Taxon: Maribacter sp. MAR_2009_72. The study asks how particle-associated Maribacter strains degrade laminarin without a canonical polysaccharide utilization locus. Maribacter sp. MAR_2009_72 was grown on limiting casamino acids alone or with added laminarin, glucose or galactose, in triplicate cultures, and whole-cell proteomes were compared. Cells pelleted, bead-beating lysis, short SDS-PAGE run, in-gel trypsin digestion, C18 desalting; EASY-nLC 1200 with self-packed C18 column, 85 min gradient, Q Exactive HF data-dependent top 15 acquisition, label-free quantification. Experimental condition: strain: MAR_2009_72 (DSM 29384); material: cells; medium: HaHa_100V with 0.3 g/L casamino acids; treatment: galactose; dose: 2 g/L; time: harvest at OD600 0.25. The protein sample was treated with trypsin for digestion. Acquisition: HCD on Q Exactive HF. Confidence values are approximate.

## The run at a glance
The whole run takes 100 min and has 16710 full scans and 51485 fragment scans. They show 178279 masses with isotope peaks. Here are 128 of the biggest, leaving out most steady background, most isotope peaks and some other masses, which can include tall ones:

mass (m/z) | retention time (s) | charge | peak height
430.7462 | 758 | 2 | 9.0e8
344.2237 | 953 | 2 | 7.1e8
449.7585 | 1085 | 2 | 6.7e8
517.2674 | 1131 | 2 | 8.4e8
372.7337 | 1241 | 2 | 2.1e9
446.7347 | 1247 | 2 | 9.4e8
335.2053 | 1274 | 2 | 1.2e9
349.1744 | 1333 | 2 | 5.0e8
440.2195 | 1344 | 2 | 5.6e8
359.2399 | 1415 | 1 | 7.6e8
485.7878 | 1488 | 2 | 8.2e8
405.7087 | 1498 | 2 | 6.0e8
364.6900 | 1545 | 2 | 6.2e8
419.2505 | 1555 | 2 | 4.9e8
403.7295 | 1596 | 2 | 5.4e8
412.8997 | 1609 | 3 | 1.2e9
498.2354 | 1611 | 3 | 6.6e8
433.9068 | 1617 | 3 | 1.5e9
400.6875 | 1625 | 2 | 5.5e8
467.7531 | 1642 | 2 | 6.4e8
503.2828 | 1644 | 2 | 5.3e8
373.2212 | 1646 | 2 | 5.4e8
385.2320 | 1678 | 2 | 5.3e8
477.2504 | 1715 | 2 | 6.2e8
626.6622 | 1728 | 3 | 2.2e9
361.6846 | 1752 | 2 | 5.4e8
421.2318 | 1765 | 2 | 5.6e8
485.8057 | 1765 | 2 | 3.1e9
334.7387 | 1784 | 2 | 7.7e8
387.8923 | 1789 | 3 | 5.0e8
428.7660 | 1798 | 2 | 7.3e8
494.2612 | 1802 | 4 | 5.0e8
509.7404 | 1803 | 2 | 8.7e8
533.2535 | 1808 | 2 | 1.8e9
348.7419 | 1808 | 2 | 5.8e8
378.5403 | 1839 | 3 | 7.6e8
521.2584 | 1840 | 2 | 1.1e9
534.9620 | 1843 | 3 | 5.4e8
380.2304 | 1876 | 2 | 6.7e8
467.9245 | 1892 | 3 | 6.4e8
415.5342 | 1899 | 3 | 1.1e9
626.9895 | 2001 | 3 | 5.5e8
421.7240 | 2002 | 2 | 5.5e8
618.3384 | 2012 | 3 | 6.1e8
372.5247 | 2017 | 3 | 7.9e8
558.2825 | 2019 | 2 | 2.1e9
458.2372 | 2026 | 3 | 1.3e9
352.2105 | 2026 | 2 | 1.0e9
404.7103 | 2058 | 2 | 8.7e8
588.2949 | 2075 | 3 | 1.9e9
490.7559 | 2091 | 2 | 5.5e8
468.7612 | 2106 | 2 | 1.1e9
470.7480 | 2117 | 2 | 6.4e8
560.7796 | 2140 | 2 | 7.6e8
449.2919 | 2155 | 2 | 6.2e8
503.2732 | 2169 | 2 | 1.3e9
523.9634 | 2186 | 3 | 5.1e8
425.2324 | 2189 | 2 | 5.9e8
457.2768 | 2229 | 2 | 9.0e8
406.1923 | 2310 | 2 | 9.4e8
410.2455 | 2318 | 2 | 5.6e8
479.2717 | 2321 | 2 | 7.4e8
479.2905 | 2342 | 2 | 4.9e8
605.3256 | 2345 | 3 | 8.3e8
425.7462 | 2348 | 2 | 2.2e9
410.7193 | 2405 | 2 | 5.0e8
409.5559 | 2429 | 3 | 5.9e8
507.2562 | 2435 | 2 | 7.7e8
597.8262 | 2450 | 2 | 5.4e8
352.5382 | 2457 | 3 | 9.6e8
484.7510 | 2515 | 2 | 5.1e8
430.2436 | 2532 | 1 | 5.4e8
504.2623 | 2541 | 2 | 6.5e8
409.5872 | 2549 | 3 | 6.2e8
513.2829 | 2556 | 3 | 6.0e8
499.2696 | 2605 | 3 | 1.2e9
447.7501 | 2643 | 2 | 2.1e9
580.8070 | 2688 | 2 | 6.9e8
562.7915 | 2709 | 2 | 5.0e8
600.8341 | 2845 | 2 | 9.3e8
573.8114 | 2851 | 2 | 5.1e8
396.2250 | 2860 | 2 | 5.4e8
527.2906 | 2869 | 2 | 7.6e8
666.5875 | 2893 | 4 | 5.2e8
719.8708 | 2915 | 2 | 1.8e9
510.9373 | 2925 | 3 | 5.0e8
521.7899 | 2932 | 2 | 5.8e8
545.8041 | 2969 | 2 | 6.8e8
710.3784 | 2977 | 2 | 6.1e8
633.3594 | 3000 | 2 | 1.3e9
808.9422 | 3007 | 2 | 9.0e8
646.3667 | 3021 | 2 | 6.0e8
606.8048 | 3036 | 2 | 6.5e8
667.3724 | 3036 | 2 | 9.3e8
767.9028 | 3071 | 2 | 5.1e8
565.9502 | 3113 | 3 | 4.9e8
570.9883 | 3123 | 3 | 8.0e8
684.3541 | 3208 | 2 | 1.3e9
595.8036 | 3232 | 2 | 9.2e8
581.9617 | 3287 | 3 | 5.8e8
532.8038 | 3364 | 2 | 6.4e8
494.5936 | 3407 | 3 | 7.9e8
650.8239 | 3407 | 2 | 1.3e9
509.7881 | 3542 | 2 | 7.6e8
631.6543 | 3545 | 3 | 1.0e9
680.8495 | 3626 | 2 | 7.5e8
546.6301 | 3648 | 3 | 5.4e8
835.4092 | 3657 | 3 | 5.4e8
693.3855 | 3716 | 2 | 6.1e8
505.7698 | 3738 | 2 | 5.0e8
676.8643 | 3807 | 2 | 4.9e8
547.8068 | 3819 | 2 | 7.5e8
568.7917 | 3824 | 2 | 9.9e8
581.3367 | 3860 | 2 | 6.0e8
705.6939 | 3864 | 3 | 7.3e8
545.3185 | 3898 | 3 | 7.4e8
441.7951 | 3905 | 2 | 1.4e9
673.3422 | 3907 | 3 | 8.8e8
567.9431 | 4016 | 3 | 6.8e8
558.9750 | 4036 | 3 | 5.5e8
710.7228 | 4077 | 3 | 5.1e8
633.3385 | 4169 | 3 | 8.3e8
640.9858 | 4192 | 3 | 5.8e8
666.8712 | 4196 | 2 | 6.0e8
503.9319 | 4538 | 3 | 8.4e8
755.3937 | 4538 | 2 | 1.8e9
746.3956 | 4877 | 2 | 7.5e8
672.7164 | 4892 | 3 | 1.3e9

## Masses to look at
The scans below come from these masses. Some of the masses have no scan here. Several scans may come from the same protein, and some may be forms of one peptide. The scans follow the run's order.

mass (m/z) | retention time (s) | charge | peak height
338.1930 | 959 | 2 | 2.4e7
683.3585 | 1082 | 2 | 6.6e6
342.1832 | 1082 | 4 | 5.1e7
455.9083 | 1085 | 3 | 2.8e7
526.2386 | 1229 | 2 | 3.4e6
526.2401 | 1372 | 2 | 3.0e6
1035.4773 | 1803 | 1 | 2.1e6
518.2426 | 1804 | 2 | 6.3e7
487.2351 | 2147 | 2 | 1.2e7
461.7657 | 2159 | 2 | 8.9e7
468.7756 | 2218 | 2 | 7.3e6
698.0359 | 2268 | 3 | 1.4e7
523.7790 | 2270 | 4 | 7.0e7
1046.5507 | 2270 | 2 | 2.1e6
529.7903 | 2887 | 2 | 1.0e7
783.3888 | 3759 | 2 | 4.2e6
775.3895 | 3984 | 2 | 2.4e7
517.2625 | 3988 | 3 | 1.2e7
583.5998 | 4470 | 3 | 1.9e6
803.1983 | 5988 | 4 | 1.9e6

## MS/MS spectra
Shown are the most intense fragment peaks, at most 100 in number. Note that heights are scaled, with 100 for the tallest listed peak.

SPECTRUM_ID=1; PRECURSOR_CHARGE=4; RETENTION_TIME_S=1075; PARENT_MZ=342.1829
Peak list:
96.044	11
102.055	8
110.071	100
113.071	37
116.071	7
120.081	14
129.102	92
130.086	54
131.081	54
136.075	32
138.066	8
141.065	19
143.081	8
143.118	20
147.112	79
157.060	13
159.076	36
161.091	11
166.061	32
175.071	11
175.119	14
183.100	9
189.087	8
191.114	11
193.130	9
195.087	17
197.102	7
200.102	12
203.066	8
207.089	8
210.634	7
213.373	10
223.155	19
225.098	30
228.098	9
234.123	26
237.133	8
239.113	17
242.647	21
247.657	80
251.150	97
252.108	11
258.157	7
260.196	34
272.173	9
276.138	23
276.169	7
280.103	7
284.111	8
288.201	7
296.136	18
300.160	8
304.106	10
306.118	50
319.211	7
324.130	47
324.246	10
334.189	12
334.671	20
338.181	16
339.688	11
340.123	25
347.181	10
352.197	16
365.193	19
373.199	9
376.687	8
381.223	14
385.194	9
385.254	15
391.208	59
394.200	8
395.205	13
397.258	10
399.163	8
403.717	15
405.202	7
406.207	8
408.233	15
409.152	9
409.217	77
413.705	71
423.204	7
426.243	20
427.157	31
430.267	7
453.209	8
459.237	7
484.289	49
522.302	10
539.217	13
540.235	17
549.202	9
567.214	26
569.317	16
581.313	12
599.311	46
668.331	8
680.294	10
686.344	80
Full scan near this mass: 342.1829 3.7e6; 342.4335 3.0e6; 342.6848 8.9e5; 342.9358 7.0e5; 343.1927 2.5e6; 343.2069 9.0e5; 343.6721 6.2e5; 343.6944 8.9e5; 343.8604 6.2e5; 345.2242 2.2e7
Peptide: IHTGIGTSDSHIK (confidence 0.99)
Peaks accounted for:
mz,ion
110.071,imm. H
129.102,y1-H2O
130.086,y1-NH3
131.081,internal TG-CO
141.065,internal TG-H2O
147.112,y1
159.076,internal TG
161.091,internal TS-CO
175.071,internal SD-CO
189.087,internal TS
197.102,internal SH-CO
203.066,internal SD
207.089,internal SH-H2O
223.155,a2
225.098,internal SH
239.113,internal HT
242.647,y4(2+)
251.150,b2
260.196,y2
296.136,internal HTG
300.160,y5(2+)
334.189,b3-H2O
334.671,y6-H2O(2+)
338.181,internal SHI
340.123,internal DSH
352.197,b3
381.223,a4
385.194,y7-H2O(2+)
391.208,b4-H2O
394.200,y7(2+)
397.258,y3
409.217,b4
413.705,y8-H2O(2+)
427.157,internal SDSH
453.209,internal DSHI
484.289,y4
522.302,b5
599.311,y5
668.331,y6-H2O
686.344,y6

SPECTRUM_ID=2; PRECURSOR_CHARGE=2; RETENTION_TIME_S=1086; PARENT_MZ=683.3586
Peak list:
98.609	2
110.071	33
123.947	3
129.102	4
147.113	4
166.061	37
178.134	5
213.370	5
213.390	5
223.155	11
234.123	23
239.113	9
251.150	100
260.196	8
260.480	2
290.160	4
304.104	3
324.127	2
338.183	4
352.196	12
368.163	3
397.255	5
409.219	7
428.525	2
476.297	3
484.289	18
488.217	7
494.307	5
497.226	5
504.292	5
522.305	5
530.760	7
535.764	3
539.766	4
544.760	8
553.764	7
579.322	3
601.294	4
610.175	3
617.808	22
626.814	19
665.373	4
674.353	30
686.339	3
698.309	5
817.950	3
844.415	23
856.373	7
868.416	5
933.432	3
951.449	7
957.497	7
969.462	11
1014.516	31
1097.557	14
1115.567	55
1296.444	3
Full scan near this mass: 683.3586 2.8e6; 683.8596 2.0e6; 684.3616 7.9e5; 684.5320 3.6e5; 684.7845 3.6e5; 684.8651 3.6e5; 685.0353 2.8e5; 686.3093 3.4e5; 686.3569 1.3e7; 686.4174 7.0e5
The same neutral mass as scan 1, at another charge and at about the same time. Recurring here: scan 1's b3, b4, b5, y1, y2, y3, y4 and y6.
Peptide: IHTGIGTSDSHIK (confidence 0.99)
Peaks accounted for:
mz,ion
110.071,imm. H
129.102,y1-H2O
147.113,y1
223.155,a2
239.113,internal HT
251.150,b2
260.196,y2
338.183,internal SHI
352.196,b3
397.255,y3
409.219,b4
484.289,y4
494.307,a5
504.292,b5-H2O
522.305,b5
544.760,b11-H2O(2+)
553.764,b11(2+)
579.322,b6
601.294,b12-H2O(2+)
617.808,y12-H2O(2+)
626.814,y12(2+)
674.353,parent-H2O(2+)
686.339,y6
844.415,y8
951.449,b10-H2O
957.497,y9
969.462,b10
1014.516,y10
1097.557,y11-H2O
1115.567,y11

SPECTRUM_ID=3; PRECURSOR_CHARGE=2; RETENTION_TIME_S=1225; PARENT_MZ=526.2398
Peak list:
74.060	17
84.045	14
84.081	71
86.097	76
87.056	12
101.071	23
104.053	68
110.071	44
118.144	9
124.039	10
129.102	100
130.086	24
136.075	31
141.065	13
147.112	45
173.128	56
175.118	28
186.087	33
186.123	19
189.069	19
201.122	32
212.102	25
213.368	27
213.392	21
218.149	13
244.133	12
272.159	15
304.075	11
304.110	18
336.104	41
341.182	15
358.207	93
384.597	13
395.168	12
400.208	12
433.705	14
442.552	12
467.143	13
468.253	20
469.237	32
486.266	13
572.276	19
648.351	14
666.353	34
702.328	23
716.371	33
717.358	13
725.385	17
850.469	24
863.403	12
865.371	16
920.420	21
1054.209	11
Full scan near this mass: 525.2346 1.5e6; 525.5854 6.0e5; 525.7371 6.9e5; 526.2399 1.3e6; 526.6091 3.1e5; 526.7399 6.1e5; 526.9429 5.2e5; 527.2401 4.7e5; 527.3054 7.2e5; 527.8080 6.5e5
Peptide: MGM[+15.9949]MVQPNK (confidence 0.98)
Peaks accounted for:
mz,ion
84.045,imm. Q-NH3
84.081,imm. K-NH3
87.056,imm. N
101.071,imm. Q
104.053,imm. M
129.102,y1-H2O
130.086,y1-NH3
147.112,y1
189.069,b2
336.104,b3
341.182,y3-NH3
358.207,y3
467.143,b4
468.253,y4-H2O
469.237,y4-NH3
486.266,y4
716.371,y6
863.403,y7
920.420,y8

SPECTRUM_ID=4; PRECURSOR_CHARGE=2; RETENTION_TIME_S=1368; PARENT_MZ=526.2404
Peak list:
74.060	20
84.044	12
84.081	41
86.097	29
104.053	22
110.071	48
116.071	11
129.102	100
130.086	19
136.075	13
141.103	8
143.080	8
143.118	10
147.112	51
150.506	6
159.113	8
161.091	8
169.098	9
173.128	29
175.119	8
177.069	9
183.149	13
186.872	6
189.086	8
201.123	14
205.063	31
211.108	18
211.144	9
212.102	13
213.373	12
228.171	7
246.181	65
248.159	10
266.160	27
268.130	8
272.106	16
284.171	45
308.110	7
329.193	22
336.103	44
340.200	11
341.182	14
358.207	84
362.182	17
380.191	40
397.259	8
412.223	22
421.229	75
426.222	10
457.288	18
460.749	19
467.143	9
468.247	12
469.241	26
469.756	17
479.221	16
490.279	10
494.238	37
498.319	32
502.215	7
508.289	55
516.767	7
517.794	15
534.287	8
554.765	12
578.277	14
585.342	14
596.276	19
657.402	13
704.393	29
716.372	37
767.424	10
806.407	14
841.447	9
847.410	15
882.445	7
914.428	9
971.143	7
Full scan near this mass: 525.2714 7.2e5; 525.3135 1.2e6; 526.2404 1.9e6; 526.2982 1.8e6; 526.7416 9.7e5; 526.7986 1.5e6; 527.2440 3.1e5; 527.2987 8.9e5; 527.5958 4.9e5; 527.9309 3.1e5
Same precursor as scan 3, but 2 min later. A modification may sit on another residue here, which would move the fragments between the two sites. The peaks in common include scan 3's b3, b4, y1, y3 and y6.
Peptide: M[+15.9949]GMMVQPNK (confidence 0.99)
Peaks accounted for:
mz,ion
84.044,imm. Q-NH3
84.081,imm. K-NH3
104.053,imm. M
129.102,y1-H2O
130.086,y1-NH3
147.112,y1
177.069,a2
205.063,b2
272.106,b3-CH4SO
308.110,a3
336.103,b3
341.182,y3-NH3
358.207,y3
467.143,b4
469.241,y4-NH3
494.238,parent-CH4SO(2+)
502.215,b5-CH4SO
716.372,y6
847.410,y7

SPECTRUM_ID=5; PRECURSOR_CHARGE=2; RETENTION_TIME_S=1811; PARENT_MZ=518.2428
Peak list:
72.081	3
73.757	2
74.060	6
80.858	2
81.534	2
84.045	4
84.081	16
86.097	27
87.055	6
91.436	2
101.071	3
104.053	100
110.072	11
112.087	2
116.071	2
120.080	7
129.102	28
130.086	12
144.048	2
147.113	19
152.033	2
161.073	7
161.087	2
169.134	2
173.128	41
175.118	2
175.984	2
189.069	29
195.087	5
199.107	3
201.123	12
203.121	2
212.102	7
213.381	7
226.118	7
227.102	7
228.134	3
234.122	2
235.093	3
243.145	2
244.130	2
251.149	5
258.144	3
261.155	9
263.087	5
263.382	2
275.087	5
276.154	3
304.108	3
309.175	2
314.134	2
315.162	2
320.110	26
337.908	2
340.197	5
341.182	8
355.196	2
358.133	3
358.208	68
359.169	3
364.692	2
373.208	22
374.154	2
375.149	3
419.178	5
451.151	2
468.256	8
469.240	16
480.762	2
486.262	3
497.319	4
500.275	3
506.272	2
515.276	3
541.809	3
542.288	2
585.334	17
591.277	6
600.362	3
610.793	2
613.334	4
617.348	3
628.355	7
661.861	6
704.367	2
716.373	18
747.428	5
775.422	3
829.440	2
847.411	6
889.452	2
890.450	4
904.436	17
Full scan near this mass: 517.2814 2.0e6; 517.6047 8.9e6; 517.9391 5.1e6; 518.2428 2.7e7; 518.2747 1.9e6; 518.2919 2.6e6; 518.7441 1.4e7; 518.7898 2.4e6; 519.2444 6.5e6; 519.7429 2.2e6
Against scan 3, the neutral mass is about 15.99 Da lighter. The peaks in common include scan 3's b2, y1, y3, y4 and y6. Moved by the same mass: scan 3's b3 to 320.110, b4 to 451.151, y7 to 847.411, y8 to 904.436.
Peptide: MGMMVQPNK (confidence 0.99)
Peaks accounted for:
mz,ion
72.081,imm. V
84.045,imm. Q-NH3
84.081,imm. K-NH3
87.055,imm. N
101.071,imm. Q
104.053,imm. M
129.102,y1-H2O
130.086,y1-NH3
147.113,y1
161.073,a2
189.069,b2
212.102,internal PN
226.118,internal QP
228.134,internal VQ
235.093,internal MM-CO
243.145,y2-H2O
244.130,y2-NH3
261.155,y2
263.087,internal MM
320.110,b3
340.197,y3-H2O
341.182,y3-NH3
358.208,y3
419.178,internal GMMV
451.151,b4
468.256,y4-H2O
469.240,y4-NH3
486.262,y4
585.334,y5
716.373,y6
847.411,y7
904.436,y8

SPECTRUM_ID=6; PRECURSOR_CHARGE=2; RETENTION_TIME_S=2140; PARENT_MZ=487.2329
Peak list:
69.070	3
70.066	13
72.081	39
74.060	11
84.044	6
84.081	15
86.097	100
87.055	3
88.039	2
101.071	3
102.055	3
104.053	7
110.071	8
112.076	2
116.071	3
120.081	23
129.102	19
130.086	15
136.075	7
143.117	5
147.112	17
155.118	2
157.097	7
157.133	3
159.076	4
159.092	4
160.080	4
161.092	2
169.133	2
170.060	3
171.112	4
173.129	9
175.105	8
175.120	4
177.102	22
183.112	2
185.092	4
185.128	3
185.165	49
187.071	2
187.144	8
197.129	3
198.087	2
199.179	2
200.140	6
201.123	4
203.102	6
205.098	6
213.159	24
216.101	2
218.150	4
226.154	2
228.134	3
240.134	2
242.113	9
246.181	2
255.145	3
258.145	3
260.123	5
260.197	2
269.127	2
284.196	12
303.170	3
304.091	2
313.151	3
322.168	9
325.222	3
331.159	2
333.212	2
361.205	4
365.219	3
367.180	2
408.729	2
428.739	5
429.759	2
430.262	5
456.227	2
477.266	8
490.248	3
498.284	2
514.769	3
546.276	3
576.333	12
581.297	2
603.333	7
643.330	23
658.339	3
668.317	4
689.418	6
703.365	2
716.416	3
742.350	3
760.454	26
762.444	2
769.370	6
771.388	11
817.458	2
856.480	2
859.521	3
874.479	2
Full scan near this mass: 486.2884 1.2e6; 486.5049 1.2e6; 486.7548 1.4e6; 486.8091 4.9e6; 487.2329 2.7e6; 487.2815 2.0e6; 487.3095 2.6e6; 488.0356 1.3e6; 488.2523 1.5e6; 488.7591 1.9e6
Peptide: GFTSTDFAK (confidence 0.90)
Peaks accounted for:
mz,ion
74.060,imm. T
84.081,imm. K-NH3
88.039,imm. D
120.081,imm. F
129.102,y1-H2O
130.086,y1-NH3
147.112,y1
177.102,a2
200.140,y2-H2O
201.123,y2-NH3
205.098,b2
218.150,y2
365.219,y3
581.297,y5
668.317,y6
769.370,y7

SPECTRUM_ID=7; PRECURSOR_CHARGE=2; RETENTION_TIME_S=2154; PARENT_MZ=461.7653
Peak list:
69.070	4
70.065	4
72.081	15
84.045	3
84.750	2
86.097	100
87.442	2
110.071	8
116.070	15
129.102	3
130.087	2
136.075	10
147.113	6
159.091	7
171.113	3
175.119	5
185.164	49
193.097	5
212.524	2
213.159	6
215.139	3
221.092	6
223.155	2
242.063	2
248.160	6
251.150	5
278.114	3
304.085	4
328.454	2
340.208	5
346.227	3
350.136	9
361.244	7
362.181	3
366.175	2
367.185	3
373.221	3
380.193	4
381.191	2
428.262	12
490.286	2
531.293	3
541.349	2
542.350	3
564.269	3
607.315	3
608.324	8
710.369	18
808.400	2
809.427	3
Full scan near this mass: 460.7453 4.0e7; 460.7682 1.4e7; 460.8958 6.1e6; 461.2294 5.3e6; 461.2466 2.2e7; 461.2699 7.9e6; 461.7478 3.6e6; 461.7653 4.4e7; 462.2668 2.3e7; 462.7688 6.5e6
Peptide: IVGYELTK (confidence 0.70); else LVGYELTK (confidence 0.25)
Leucine and isoleucine cannot be told apart here.
Peaks accounted for (top candidate):
mz,ion
72.081,imm. V
84.045,imm. E-H2O
86.097,imm. L/I
129.102,y1-H2O
130.087,y1-NH3
136.075,imm. Y
147.113,y1
185.164,a2
193.097,internal GY-CO
213.159,b2
215.139,internal LT
221.092,internal GY
248.160,y2
350.136,internal GYE
361.244,y3
490.286,y4
710.369,y6

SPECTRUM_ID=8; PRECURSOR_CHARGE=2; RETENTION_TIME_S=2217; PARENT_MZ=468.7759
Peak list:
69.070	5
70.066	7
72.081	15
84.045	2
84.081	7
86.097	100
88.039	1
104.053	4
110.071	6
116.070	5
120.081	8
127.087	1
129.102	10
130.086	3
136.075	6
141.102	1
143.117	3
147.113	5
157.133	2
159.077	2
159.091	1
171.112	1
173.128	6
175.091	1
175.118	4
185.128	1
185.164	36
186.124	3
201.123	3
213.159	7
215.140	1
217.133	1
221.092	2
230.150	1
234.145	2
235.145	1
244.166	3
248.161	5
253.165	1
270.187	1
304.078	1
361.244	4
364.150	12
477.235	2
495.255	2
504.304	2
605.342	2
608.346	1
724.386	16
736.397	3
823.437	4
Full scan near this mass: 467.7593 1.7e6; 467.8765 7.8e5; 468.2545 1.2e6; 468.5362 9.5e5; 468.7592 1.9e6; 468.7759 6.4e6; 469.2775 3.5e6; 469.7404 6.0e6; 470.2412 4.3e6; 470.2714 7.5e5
Peptide: IVGYE[+14.0157]LTK (confidence 0.75); else LVGYE[+14.0157]LTK (confidence 0.15)
Leucine and isoleucine cannot be told apart here.
Peaks accounted for (top candidate):
mz,ion
72.081,imm. V
84.081,imm. K-NH3
86.097,imm. L/I
129.102,y1-H2O
130.086,y1-NH3
136.075,imm. Y
147.113,y1
185.164,a2
213.159,b2
215.140,internal LT
221.092,internal GY
230.150,y2-H2O
248.161,y2
361.244,y3
364.150,internal GYE[+14.0157]
477.235,internal GYE[+14.0157]L
504.304,y4
724.386,y6

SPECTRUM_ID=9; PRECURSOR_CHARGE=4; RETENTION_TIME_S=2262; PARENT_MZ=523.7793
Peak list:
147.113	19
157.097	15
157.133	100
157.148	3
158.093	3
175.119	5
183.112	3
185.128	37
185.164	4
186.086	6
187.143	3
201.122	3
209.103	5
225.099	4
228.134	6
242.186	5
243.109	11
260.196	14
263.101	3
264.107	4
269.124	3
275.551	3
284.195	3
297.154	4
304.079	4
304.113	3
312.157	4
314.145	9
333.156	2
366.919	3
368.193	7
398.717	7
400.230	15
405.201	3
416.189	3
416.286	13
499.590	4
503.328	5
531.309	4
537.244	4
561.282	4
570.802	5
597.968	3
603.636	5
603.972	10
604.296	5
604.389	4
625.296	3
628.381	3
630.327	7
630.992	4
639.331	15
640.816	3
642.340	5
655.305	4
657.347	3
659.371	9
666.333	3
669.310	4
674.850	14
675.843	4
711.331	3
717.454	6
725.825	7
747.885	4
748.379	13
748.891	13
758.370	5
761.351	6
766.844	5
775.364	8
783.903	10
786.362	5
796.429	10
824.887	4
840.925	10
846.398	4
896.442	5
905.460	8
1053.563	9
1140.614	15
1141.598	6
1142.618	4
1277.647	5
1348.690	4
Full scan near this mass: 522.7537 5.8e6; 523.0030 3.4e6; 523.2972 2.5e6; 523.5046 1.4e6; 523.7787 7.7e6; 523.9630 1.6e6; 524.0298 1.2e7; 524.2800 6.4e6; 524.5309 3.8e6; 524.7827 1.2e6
Peptide: AIVGANAFAHSSGIHQDGVIK (confidence 0.99)
Peaks accounted for:
mz,ion
147.113,y1
157.097,internal VG
157.133,a2
158.093,internal AN-CO
185.128,b2
186.086,internal AN
209.103,internal AH
225.099,internal HS
228.134,internal VGA
242.186,y2-H2O
243.109,internal GAN
260.196,y2
284.195,b3
314.145,internal GANA
333.156,internal NAF
398.717,y7(2+)
416.286,y4
531.309,y5
570.802,y11(2+)
603.636,y18(3+)
603.972,y18(3+) M+1
630.327,y12-H2O(2+)
639.331,y12(2+)
642.340,y6-NH3
659.371,y6
666.333,y13-NH3(2+)
674.850,y13(2+)
748.379,y14(2+)
783.903,y15(2+)
796.429,y7
840.925,y16(2+)
896.442,y18-NH3(2+)
1053.563,y10
1277.647,y12
1348.690,y13

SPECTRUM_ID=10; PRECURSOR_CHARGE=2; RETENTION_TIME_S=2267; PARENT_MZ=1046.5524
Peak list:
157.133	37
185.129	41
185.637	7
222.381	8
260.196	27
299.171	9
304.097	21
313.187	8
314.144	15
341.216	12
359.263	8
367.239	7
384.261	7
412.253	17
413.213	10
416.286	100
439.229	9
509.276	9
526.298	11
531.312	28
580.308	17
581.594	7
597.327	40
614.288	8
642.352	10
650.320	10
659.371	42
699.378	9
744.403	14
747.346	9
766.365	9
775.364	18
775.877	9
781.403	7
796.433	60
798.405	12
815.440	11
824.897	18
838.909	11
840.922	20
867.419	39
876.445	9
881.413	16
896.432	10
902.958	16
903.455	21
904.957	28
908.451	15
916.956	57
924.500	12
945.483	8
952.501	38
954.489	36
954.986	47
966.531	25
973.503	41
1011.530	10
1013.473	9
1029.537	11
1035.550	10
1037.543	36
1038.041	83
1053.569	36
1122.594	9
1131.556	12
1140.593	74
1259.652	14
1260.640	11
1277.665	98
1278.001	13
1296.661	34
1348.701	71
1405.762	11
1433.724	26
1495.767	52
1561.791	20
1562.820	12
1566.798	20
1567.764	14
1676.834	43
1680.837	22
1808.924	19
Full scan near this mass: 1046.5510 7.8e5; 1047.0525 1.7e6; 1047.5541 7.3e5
The same neutral mass as scan 9, at another charge and at about the same time. Shared peaks include scan 9's y4, y5, y6, y7, y10, y12, y13 and y16(2+).
Peptide: AIVGANAFAHSSGIHQDGVIK (confidence 0.99)
Peaks accounted for:
mz,ion
157.133,a2
185.129,b2
260.196,y2
314.144,internal GANA
341.216,b4
359.263,y3
384.261,a5
412.253,b5
416.286,y4
509.276,b6-NH3
526.298,b6
531.312,y5
580.308,b7-NH3
597.327,b7
642.352,y6-NH3
659.371,y6
744.403,b8
781.403,b16(2+)
796.433,y7
798.405,b9-NH3
815.440,b9
838.909,b17(2+)
840.922,y16(2+)
867.419,b18(2+)
876.445,y17(2+)
896.432,y18-NH3(2+)
904.957,y18(2+)
908.451,b19-NH3(2+)
916.956,b19(2+)
924.500,a10
945.483,y19-H2O(2+)
952.501,b10
954.489,y19(2+)
954.986,y19(2+) M+1
966.531,y9
973.503,b20(2+)
1035.550,y10-H2O
1037.543,parent-H2O(2+)
1038.041,parent-NH3(2+)
1053.569,y10
1122.594,y11-H2O
1140.593,y11
1259.652,y12-H2O
1260.640,y12-NH3
1277.665,y12
1296.661,b14
1348.701,y13
1433.724,b15
1495.767,y14
1561.791,b16
1566.798,y15
1676.834,b17
1680.837,y16
1808.924,y18

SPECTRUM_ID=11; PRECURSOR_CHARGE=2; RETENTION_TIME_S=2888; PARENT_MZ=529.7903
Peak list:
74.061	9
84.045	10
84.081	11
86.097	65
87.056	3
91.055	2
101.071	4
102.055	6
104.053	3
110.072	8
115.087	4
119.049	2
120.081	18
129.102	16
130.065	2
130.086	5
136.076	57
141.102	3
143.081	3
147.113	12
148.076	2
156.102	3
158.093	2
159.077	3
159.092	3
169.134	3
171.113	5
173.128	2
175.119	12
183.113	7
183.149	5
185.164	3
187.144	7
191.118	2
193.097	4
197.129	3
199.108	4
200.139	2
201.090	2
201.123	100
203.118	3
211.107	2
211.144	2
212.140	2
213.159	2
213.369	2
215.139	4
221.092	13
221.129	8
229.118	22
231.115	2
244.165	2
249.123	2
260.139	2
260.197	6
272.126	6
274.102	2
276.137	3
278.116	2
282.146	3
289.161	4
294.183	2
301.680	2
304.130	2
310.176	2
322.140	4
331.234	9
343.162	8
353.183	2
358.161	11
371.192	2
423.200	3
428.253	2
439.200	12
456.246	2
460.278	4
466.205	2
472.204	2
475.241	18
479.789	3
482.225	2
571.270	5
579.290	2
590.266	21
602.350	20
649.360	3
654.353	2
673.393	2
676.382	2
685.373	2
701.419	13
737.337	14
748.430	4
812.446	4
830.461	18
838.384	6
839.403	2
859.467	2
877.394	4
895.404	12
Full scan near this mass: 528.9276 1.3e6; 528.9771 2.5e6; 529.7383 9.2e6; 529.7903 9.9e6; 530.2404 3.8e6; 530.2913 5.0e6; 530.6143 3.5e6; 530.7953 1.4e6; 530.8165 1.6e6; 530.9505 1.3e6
Peptide: DIEVAAEALK (confidence 0.99)
Peaks accounted for:
mz,ion
84.045,imm. E-H2O
84.081,imm. K-NH3
86.097,imm. L/I
102.055,imm. E
129.102,y1-H2O
130.086,y1-NH3
147.113,y1
201.123,a2
211.107,b2-H2O
229.118,b2
260.197,y2
272.126,internal AAE
301.680,y6(2+)
331.234,y3
343.162,internal AAEA
358.161,b3
371.192,internal EVAA
460.278,y4
602.350,y6
701.419,y7
812.446,y8-H2O
830.461,y8
Probable co-eluting peptide: YGTFDWNR/2 at m/z 529.74, with y1 175.119, b2 221.092, y2 289.161, b3 322.140, y3 475.241, y4 590.266, y5 737.337, y6 838.384, y7 895.404

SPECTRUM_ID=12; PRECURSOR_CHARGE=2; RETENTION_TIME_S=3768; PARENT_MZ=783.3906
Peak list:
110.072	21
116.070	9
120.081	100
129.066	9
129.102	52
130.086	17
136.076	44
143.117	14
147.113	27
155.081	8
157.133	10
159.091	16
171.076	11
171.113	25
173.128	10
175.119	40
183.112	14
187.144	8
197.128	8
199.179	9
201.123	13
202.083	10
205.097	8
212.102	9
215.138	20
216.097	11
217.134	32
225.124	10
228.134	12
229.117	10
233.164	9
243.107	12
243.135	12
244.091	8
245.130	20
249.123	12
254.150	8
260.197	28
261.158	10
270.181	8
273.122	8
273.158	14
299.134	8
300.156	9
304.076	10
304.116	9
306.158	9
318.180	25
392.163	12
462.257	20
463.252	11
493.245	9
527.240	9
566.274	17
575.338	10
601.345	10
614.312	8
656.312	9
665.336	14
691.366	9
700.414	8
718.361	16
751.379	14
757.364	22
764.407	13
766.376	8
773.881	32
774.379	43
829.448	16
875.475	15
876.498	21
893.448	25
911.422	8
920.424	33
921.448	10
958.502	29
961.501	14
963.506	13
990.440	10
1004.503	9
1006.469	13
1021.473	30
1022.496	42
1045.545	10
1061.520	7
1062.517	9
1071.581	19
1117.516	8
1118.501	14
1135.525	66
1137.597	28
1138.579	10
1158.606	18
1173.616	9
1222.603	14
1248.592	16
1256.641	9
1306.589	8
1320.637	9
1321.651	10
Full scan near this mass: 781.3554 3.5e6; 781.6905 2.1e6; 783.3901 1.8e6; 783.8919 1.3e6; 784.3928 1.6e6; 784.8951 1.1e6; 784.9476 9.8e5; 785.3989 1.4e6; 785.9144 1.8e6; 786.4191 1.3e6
Peptide: AGNTSLEEVVM[+15.9949]IMR (confidence 0.90); else AGNTSLEEVVMIM[+15.9949]R (confidence 0.10)
The fragments leave the site open.
Peaks accounted for (top candidate):
mz,ion
129.066,b2
175.119,y1
243.107,b3
306.158,y2
527.240,b6-NH3
566.274,y4
601.345,y5-CH4SO
665.336,y5
700.414,y6-CH4SO
751.379,parent-CH4SO(2+)
764.407,y6
774.379,parent-H2O(2+)
829.448,y7-CH4SO
893.448,y7
958.502,y8-CH4SO
1004.503,y8-H2O
1022.496,y8
1071.581,y9-CH4SO
1158.606,y10-CH4SO
1222.603,y10
Probable co-eluting peptide: IGFLNTYTYNGFR/2 at m/z 783.39, with b2 171.113, b3 318.180, y4 493.245, y5 656.312, y7 920.424, y8 1021.473, y10 1248.592

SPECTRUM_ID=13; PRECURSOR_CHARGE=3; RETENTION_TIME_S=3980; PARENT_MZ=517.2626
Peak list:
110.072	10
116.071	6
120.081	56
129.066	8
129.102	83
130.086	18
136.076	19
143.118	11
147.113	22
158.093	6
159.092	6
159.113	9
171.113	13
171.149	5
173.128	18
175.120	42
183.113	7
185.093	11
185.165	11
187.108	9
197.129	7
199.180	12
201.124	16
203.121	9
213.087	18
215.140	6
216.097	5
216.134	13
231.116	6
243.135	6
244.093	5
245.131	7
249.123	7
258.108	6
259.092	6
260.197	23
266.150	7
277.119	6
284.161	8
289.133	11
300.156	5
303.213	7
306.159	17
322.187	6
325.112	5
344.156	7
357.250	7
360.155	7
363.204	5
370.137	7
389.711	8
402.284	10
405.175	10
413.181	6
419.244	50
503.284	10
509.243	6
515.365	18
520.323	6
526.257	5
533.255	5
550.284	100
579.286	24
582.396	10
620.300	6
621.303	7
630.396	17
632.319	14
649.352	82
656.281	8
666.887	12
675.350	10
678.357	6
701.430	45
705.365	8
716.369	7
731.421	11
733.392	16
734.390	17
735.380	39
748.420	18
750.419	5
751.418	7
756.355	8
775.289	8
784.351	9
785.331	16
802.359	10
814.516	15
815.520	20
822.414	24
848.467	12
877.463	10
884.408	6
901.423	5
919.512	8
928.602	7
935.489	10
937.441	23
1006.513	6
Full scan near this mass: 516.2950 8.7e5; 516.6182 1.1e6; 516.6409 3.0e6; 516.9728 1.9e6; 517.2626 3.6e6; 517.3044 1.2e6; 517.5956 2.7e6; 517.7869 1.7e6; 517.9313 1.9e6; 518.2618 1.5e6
Compared with scan 12, this peptide measures about 16.00 Da lighter. Recurring here: scan 12's b2, y1 and y2. Moved by the same mass: scan 12's y4 to 550.284, y6 to 748.420, y7 to 877.463, y8 to 1006.513.
Peptide: AGNTSLEEVVMIMR (confidence 0.99)
Peaks accounted for:
mz,ion
129.066,b2
158.093,y1-NH3
175.120,y1
289.133,y2-NH3
306.159,y2
344.156,b4
413.181,b5-H2O
419.244,y3
526.257,b6-H2O
533.255,y4-NH3
550.284,y4
632.319,y5-NH3
649.352,y5
748.420,y6
784.351,b8-H2O
785.331,b8-NH3
802.359,b8
877.463,y7
884.408,b9-NH3
901.423,b9
1006.513,y8
Probable co-eluting peptide: SKFEQLIADLVKR/3 at m/z 516.30, with b2 216.134, y2 303.213, b3 363.204, y3 402.284, y4 515.365, b5 620.300, y5 630.396, y6 701.430, b6 733.392, y7 814.516

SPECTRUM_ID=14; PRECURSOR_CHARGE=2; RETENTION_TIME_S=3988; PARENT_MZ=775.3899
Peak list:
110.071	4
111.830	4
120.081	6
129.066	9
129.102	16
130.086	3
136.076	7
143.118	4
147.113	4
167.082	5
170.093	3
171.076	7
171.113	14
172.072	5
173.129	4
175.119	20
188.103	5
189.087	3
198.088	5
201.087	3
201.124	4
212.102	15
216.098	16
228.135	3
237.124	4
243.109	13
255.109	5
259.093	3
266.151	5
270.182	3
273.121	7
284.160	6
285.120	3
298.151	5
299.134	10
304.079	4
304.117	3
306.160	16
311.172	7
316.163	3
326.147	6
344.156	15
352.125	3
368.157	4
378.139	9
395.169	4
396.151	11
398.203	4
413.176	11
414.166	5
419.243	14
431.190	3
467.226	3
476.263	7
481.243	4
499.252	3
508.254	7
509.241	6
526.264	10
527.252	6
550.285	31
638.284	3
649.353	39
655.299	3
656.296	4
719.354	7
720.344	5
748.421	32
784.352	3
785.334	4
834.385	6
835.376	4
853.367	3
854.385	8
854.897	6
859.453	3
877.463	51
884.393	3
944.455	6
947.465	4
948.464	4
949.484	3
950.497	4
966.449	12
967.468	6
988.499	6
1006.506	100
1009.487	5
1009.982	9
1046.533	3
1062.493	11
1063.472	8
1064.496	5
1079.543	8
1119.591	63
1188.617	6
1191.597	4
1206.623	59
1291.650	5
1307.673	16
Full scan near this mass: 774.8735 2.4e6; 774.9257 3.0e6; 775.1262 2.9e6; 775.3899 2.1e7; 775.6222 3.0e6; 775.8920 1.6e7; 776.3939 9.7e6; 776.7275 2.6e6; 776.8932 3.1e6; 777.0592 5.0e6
The same neutral mass as scan 13, in a different charge state and at about the same time. The peaks in common include scan 13's y1, y2, y3, y4, y5, y6, y7 and y8.
Peptide: AGNTSLEEVVMIMR (confidence 0.99)
Peaks accounted for:
mz,ion
129.066,b2
171.076,internal TS-H2O
172.072,internal GN
173.129,internal SL-CO
175.119,y1
188.103,internal NT-CO
189.087,internal TS
198.088,internal NT-H2O
201.124,internal SL
216.098,internal NT
243.109,b3
255.109,internal GNT-H2O
259.093,internal EE
273.121,internal GNT
306.160,y2
316.163,a4
326.147,b4-H2O
344.156,b4
413.176,b5-H2O
414.166,b5-NH3
419.243,y3
431.190,b5
526.264,b6-H2O
550.285,y4
649.353,y5
655.299,b7-H2O
748.421,y6
784.352,b8-H2O
785.334,b8-NH3
859.453,y7-H2O
877.463,y7
884.393,b9-NH3
988.499,y8-H2O
1006.506,y8
1119.591,y9
1188.617,y10-H2O
1206.623,y10
1307.673,y11

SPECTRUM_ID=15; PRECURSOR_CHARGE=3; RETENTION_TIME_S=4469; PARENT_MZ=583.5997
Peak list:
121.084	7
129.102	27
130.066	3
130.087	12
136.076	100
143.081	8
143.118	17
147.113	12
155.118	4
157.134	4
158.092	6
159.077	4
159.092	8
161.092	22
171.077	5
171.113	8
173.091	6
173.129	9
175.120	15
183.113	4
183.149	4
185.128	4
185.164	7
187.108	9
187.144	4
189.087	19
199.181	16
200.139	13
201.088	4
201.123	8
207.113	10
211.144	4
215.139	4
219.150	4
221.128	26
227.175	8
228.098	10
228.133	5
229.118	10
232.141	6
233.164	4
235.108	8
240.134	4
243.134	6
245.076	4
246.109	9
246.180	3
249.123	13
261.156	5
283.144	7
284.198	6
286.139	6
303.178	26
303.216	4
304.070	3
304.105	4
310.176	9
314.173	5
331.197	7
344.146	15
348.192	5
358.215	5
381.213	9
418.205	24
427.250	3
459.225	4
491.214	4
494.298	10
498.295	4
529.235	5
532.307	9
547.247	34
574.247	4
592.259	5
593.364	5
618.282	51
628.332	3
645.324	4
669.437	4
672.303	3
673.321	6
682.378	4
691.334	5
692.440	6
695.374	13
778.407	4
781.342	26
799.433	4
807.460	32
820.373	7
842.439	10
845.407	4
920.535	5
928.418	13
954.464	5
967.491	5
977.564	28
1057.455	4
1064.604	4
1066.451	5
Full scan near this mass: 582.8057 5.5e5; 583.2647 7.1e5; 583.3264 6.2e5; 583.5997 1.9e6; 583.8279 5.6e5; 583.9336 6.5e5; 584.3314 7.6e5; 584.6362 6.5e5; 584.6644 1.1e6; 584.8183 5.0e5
Peptide: TFVEDVEFYAEDAGR isolated at M+1 (confidence 0.99)
Peaks accounted for:
mz,ion
136.076,imm. Y
158.092,y1-NH3
175.120,y1
221.128,a2
232.141,y2
249.123,b2
303.178,y3
344.146,internal VED
348.192,b3
418.205,y4
459.225,b4-H2O
491.214,internal FVED
529.235,y9(2+)
547.247,y5
574.247,b5-H2O
592.259,b5
618.282,y6
673.321,b6-H2O
691.334,b6
781.342,y7
820.373,b7
928.418,y8
1057.455,y9

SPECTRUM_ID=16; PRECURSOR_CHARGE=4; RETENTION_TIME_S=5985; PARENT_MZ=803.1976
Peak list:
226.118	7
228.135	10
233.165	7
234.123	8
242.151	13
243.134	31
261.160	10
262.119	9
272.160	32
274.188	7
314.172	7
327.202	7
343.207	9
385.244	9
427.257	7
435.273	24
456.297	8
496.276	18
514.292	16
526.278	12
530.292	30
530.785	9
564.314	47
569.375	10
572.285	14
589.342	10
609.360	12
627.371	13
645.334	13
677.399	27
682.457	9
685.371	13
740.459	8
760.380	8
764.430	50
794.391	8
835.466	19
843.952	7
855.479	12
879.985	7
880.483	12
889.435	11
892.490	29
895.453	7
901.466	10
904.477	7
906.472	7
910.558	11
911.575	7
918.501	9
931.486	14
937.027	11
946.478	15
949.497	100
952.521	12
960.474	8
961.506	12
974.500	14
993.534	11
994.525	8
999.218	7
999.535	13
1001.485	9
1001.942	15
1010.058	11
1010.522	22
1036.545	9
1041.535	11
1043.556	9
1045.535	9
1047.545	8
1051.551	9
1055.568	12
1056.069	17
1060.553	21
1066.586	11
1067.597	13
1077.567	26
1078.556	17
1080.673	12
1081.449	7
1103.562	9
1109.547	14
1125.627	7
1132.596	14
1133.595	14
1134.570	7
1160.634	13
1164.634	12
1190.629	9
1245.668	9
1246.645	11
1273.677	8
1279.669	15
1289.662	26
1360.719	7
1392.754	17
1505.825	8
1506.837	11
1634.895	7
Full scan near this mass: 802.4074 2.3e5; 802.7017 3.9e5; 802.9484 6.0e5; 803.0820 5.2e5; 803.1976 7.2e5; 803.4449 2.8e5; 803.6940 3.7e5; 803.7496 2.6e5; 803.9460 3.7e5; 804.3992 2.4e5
Peptide: SLALELLDLKDKGYQALFLQGGASLEFLR isolated at M+1 (confidence 0.99)
Peaks accounted for:
mz,ion
233.165,internal LF-CO
242.151,internal LQ
243.134,internal LE
261.160,internal LF
272.160,b3
314.172,internal ALE
385.244,b4
427.257,internal LALE
435.273,y3
496.276,b5-H2O
514.292,b5
564.314,y4
609.360,b6-H2O
627.371,b6
677.399,y5
740.459,b7
764.430,y6
835.466,y7
855.479,b8
879.985,b16(2+)
880.483,b16(2+) M+1
892.490,y8
931.486,y9-H2O
949.497,y9
999.535,y18(2+)
1010.058,b18(2+)
1060.553,y10-NH3
1066.586,b19(2+)
1077.567,y10

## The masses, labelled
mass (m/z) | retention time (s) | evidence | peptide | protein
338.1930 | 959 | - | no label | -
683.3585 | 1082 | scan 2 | IHTGIGTSDSHIK | 2-isopropylmalate synthase (A0A1H4SXC6)
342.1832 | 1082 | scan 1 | IHTGIGTSDSHIK | 2-isopropylmalate synthase (A0A1H4SXC6)
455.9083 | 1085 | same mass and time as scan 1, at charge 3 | IHTGIGTSDSHIK | 2-isopropylmalate synthase (A0A1H4SXC6)
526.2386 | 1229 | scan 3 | MGM[+15.9949]MVQPNK | 2-isopropylmalate synthase (A0A1H4SXC6)
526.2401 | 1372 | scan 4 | M[+15.9949]GMMVQPNK | 2-isopropylmalate synthase (A0A1H4SXC6)
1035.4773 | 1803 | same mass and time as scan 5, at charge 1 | MGMMVQPNK | 2-isopropylmalate synthase (A0A1H4SXC6)
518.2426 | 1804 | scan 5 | MGMMVQPNK | 2-isopropylmalate synthase (A0A1H4SXC6)
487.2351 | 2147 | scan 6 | GFTSTDFAK | -
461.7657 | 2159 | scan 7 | IVGYELTK (I or L uncertain) | 2-isopropylmalate synthase (A0A1H4SXC6)
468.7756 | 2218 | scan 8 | IVGYE[+14.0157]LTK (I or L uncertain) | 2-isopropylmalate synthase (A0A1H4SXC6)
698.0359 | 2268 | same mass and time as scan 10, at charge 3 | AIVGANAFAHSSGIHQDGVIK | 2-isopropylmalate synthase (A0A1H4SXC6)
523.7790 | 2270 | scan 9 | AIVGANAFAHSSGIHQDGVIK | 2-isopropylmalate synthase (A0A1H4SXC6)
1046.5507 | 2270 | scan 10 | AIVGANAFAHSSGIHQDGVIK | 2-isopropylmalate synthase (A0A1H4SXC6)
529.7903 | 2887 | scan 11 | DIEVAAEALK | 2-isopropylmalate synthase (A0A1H4SXC6)
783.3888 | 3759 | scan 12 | AGNTSLEEVVM[+15.9949]IMR (site uncertain) | 2-isopropylmalate synthase (A0A1H4SXC6)
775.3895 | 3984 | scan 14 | AGNTSLEEVVMIMR | 2-isopropylmalate synthase (A0A1H4SXC6)
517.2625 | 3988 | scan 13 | AGNTSLEEVVMIMR | 2-isopropylmalate synthase (A0A1H4SXC6)
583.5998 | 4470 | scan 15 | TFVEDVEFYAEDAGR isolated at M+1 | 2-isopropylmalate synthase (A0A1H4SXC6)
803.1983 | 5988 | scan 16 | SLALELLDLKDKGYQALFLQGGASLEFLR isolated at M+1 | -

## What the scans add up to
- Scans 1, 2, 3, 4, 5, 7, 8, 9, 10, 11, 12, 13, 14 and 15: 7 peptides of 2-isopropylmalate synthase (SAMN05192540_3299, A0A1H4SXC6, Maribacter dokdonensis). These scans cover residues 81-90, 97-109, 132-146, 237-250, 277-306 and 343-350 of its 390 residues.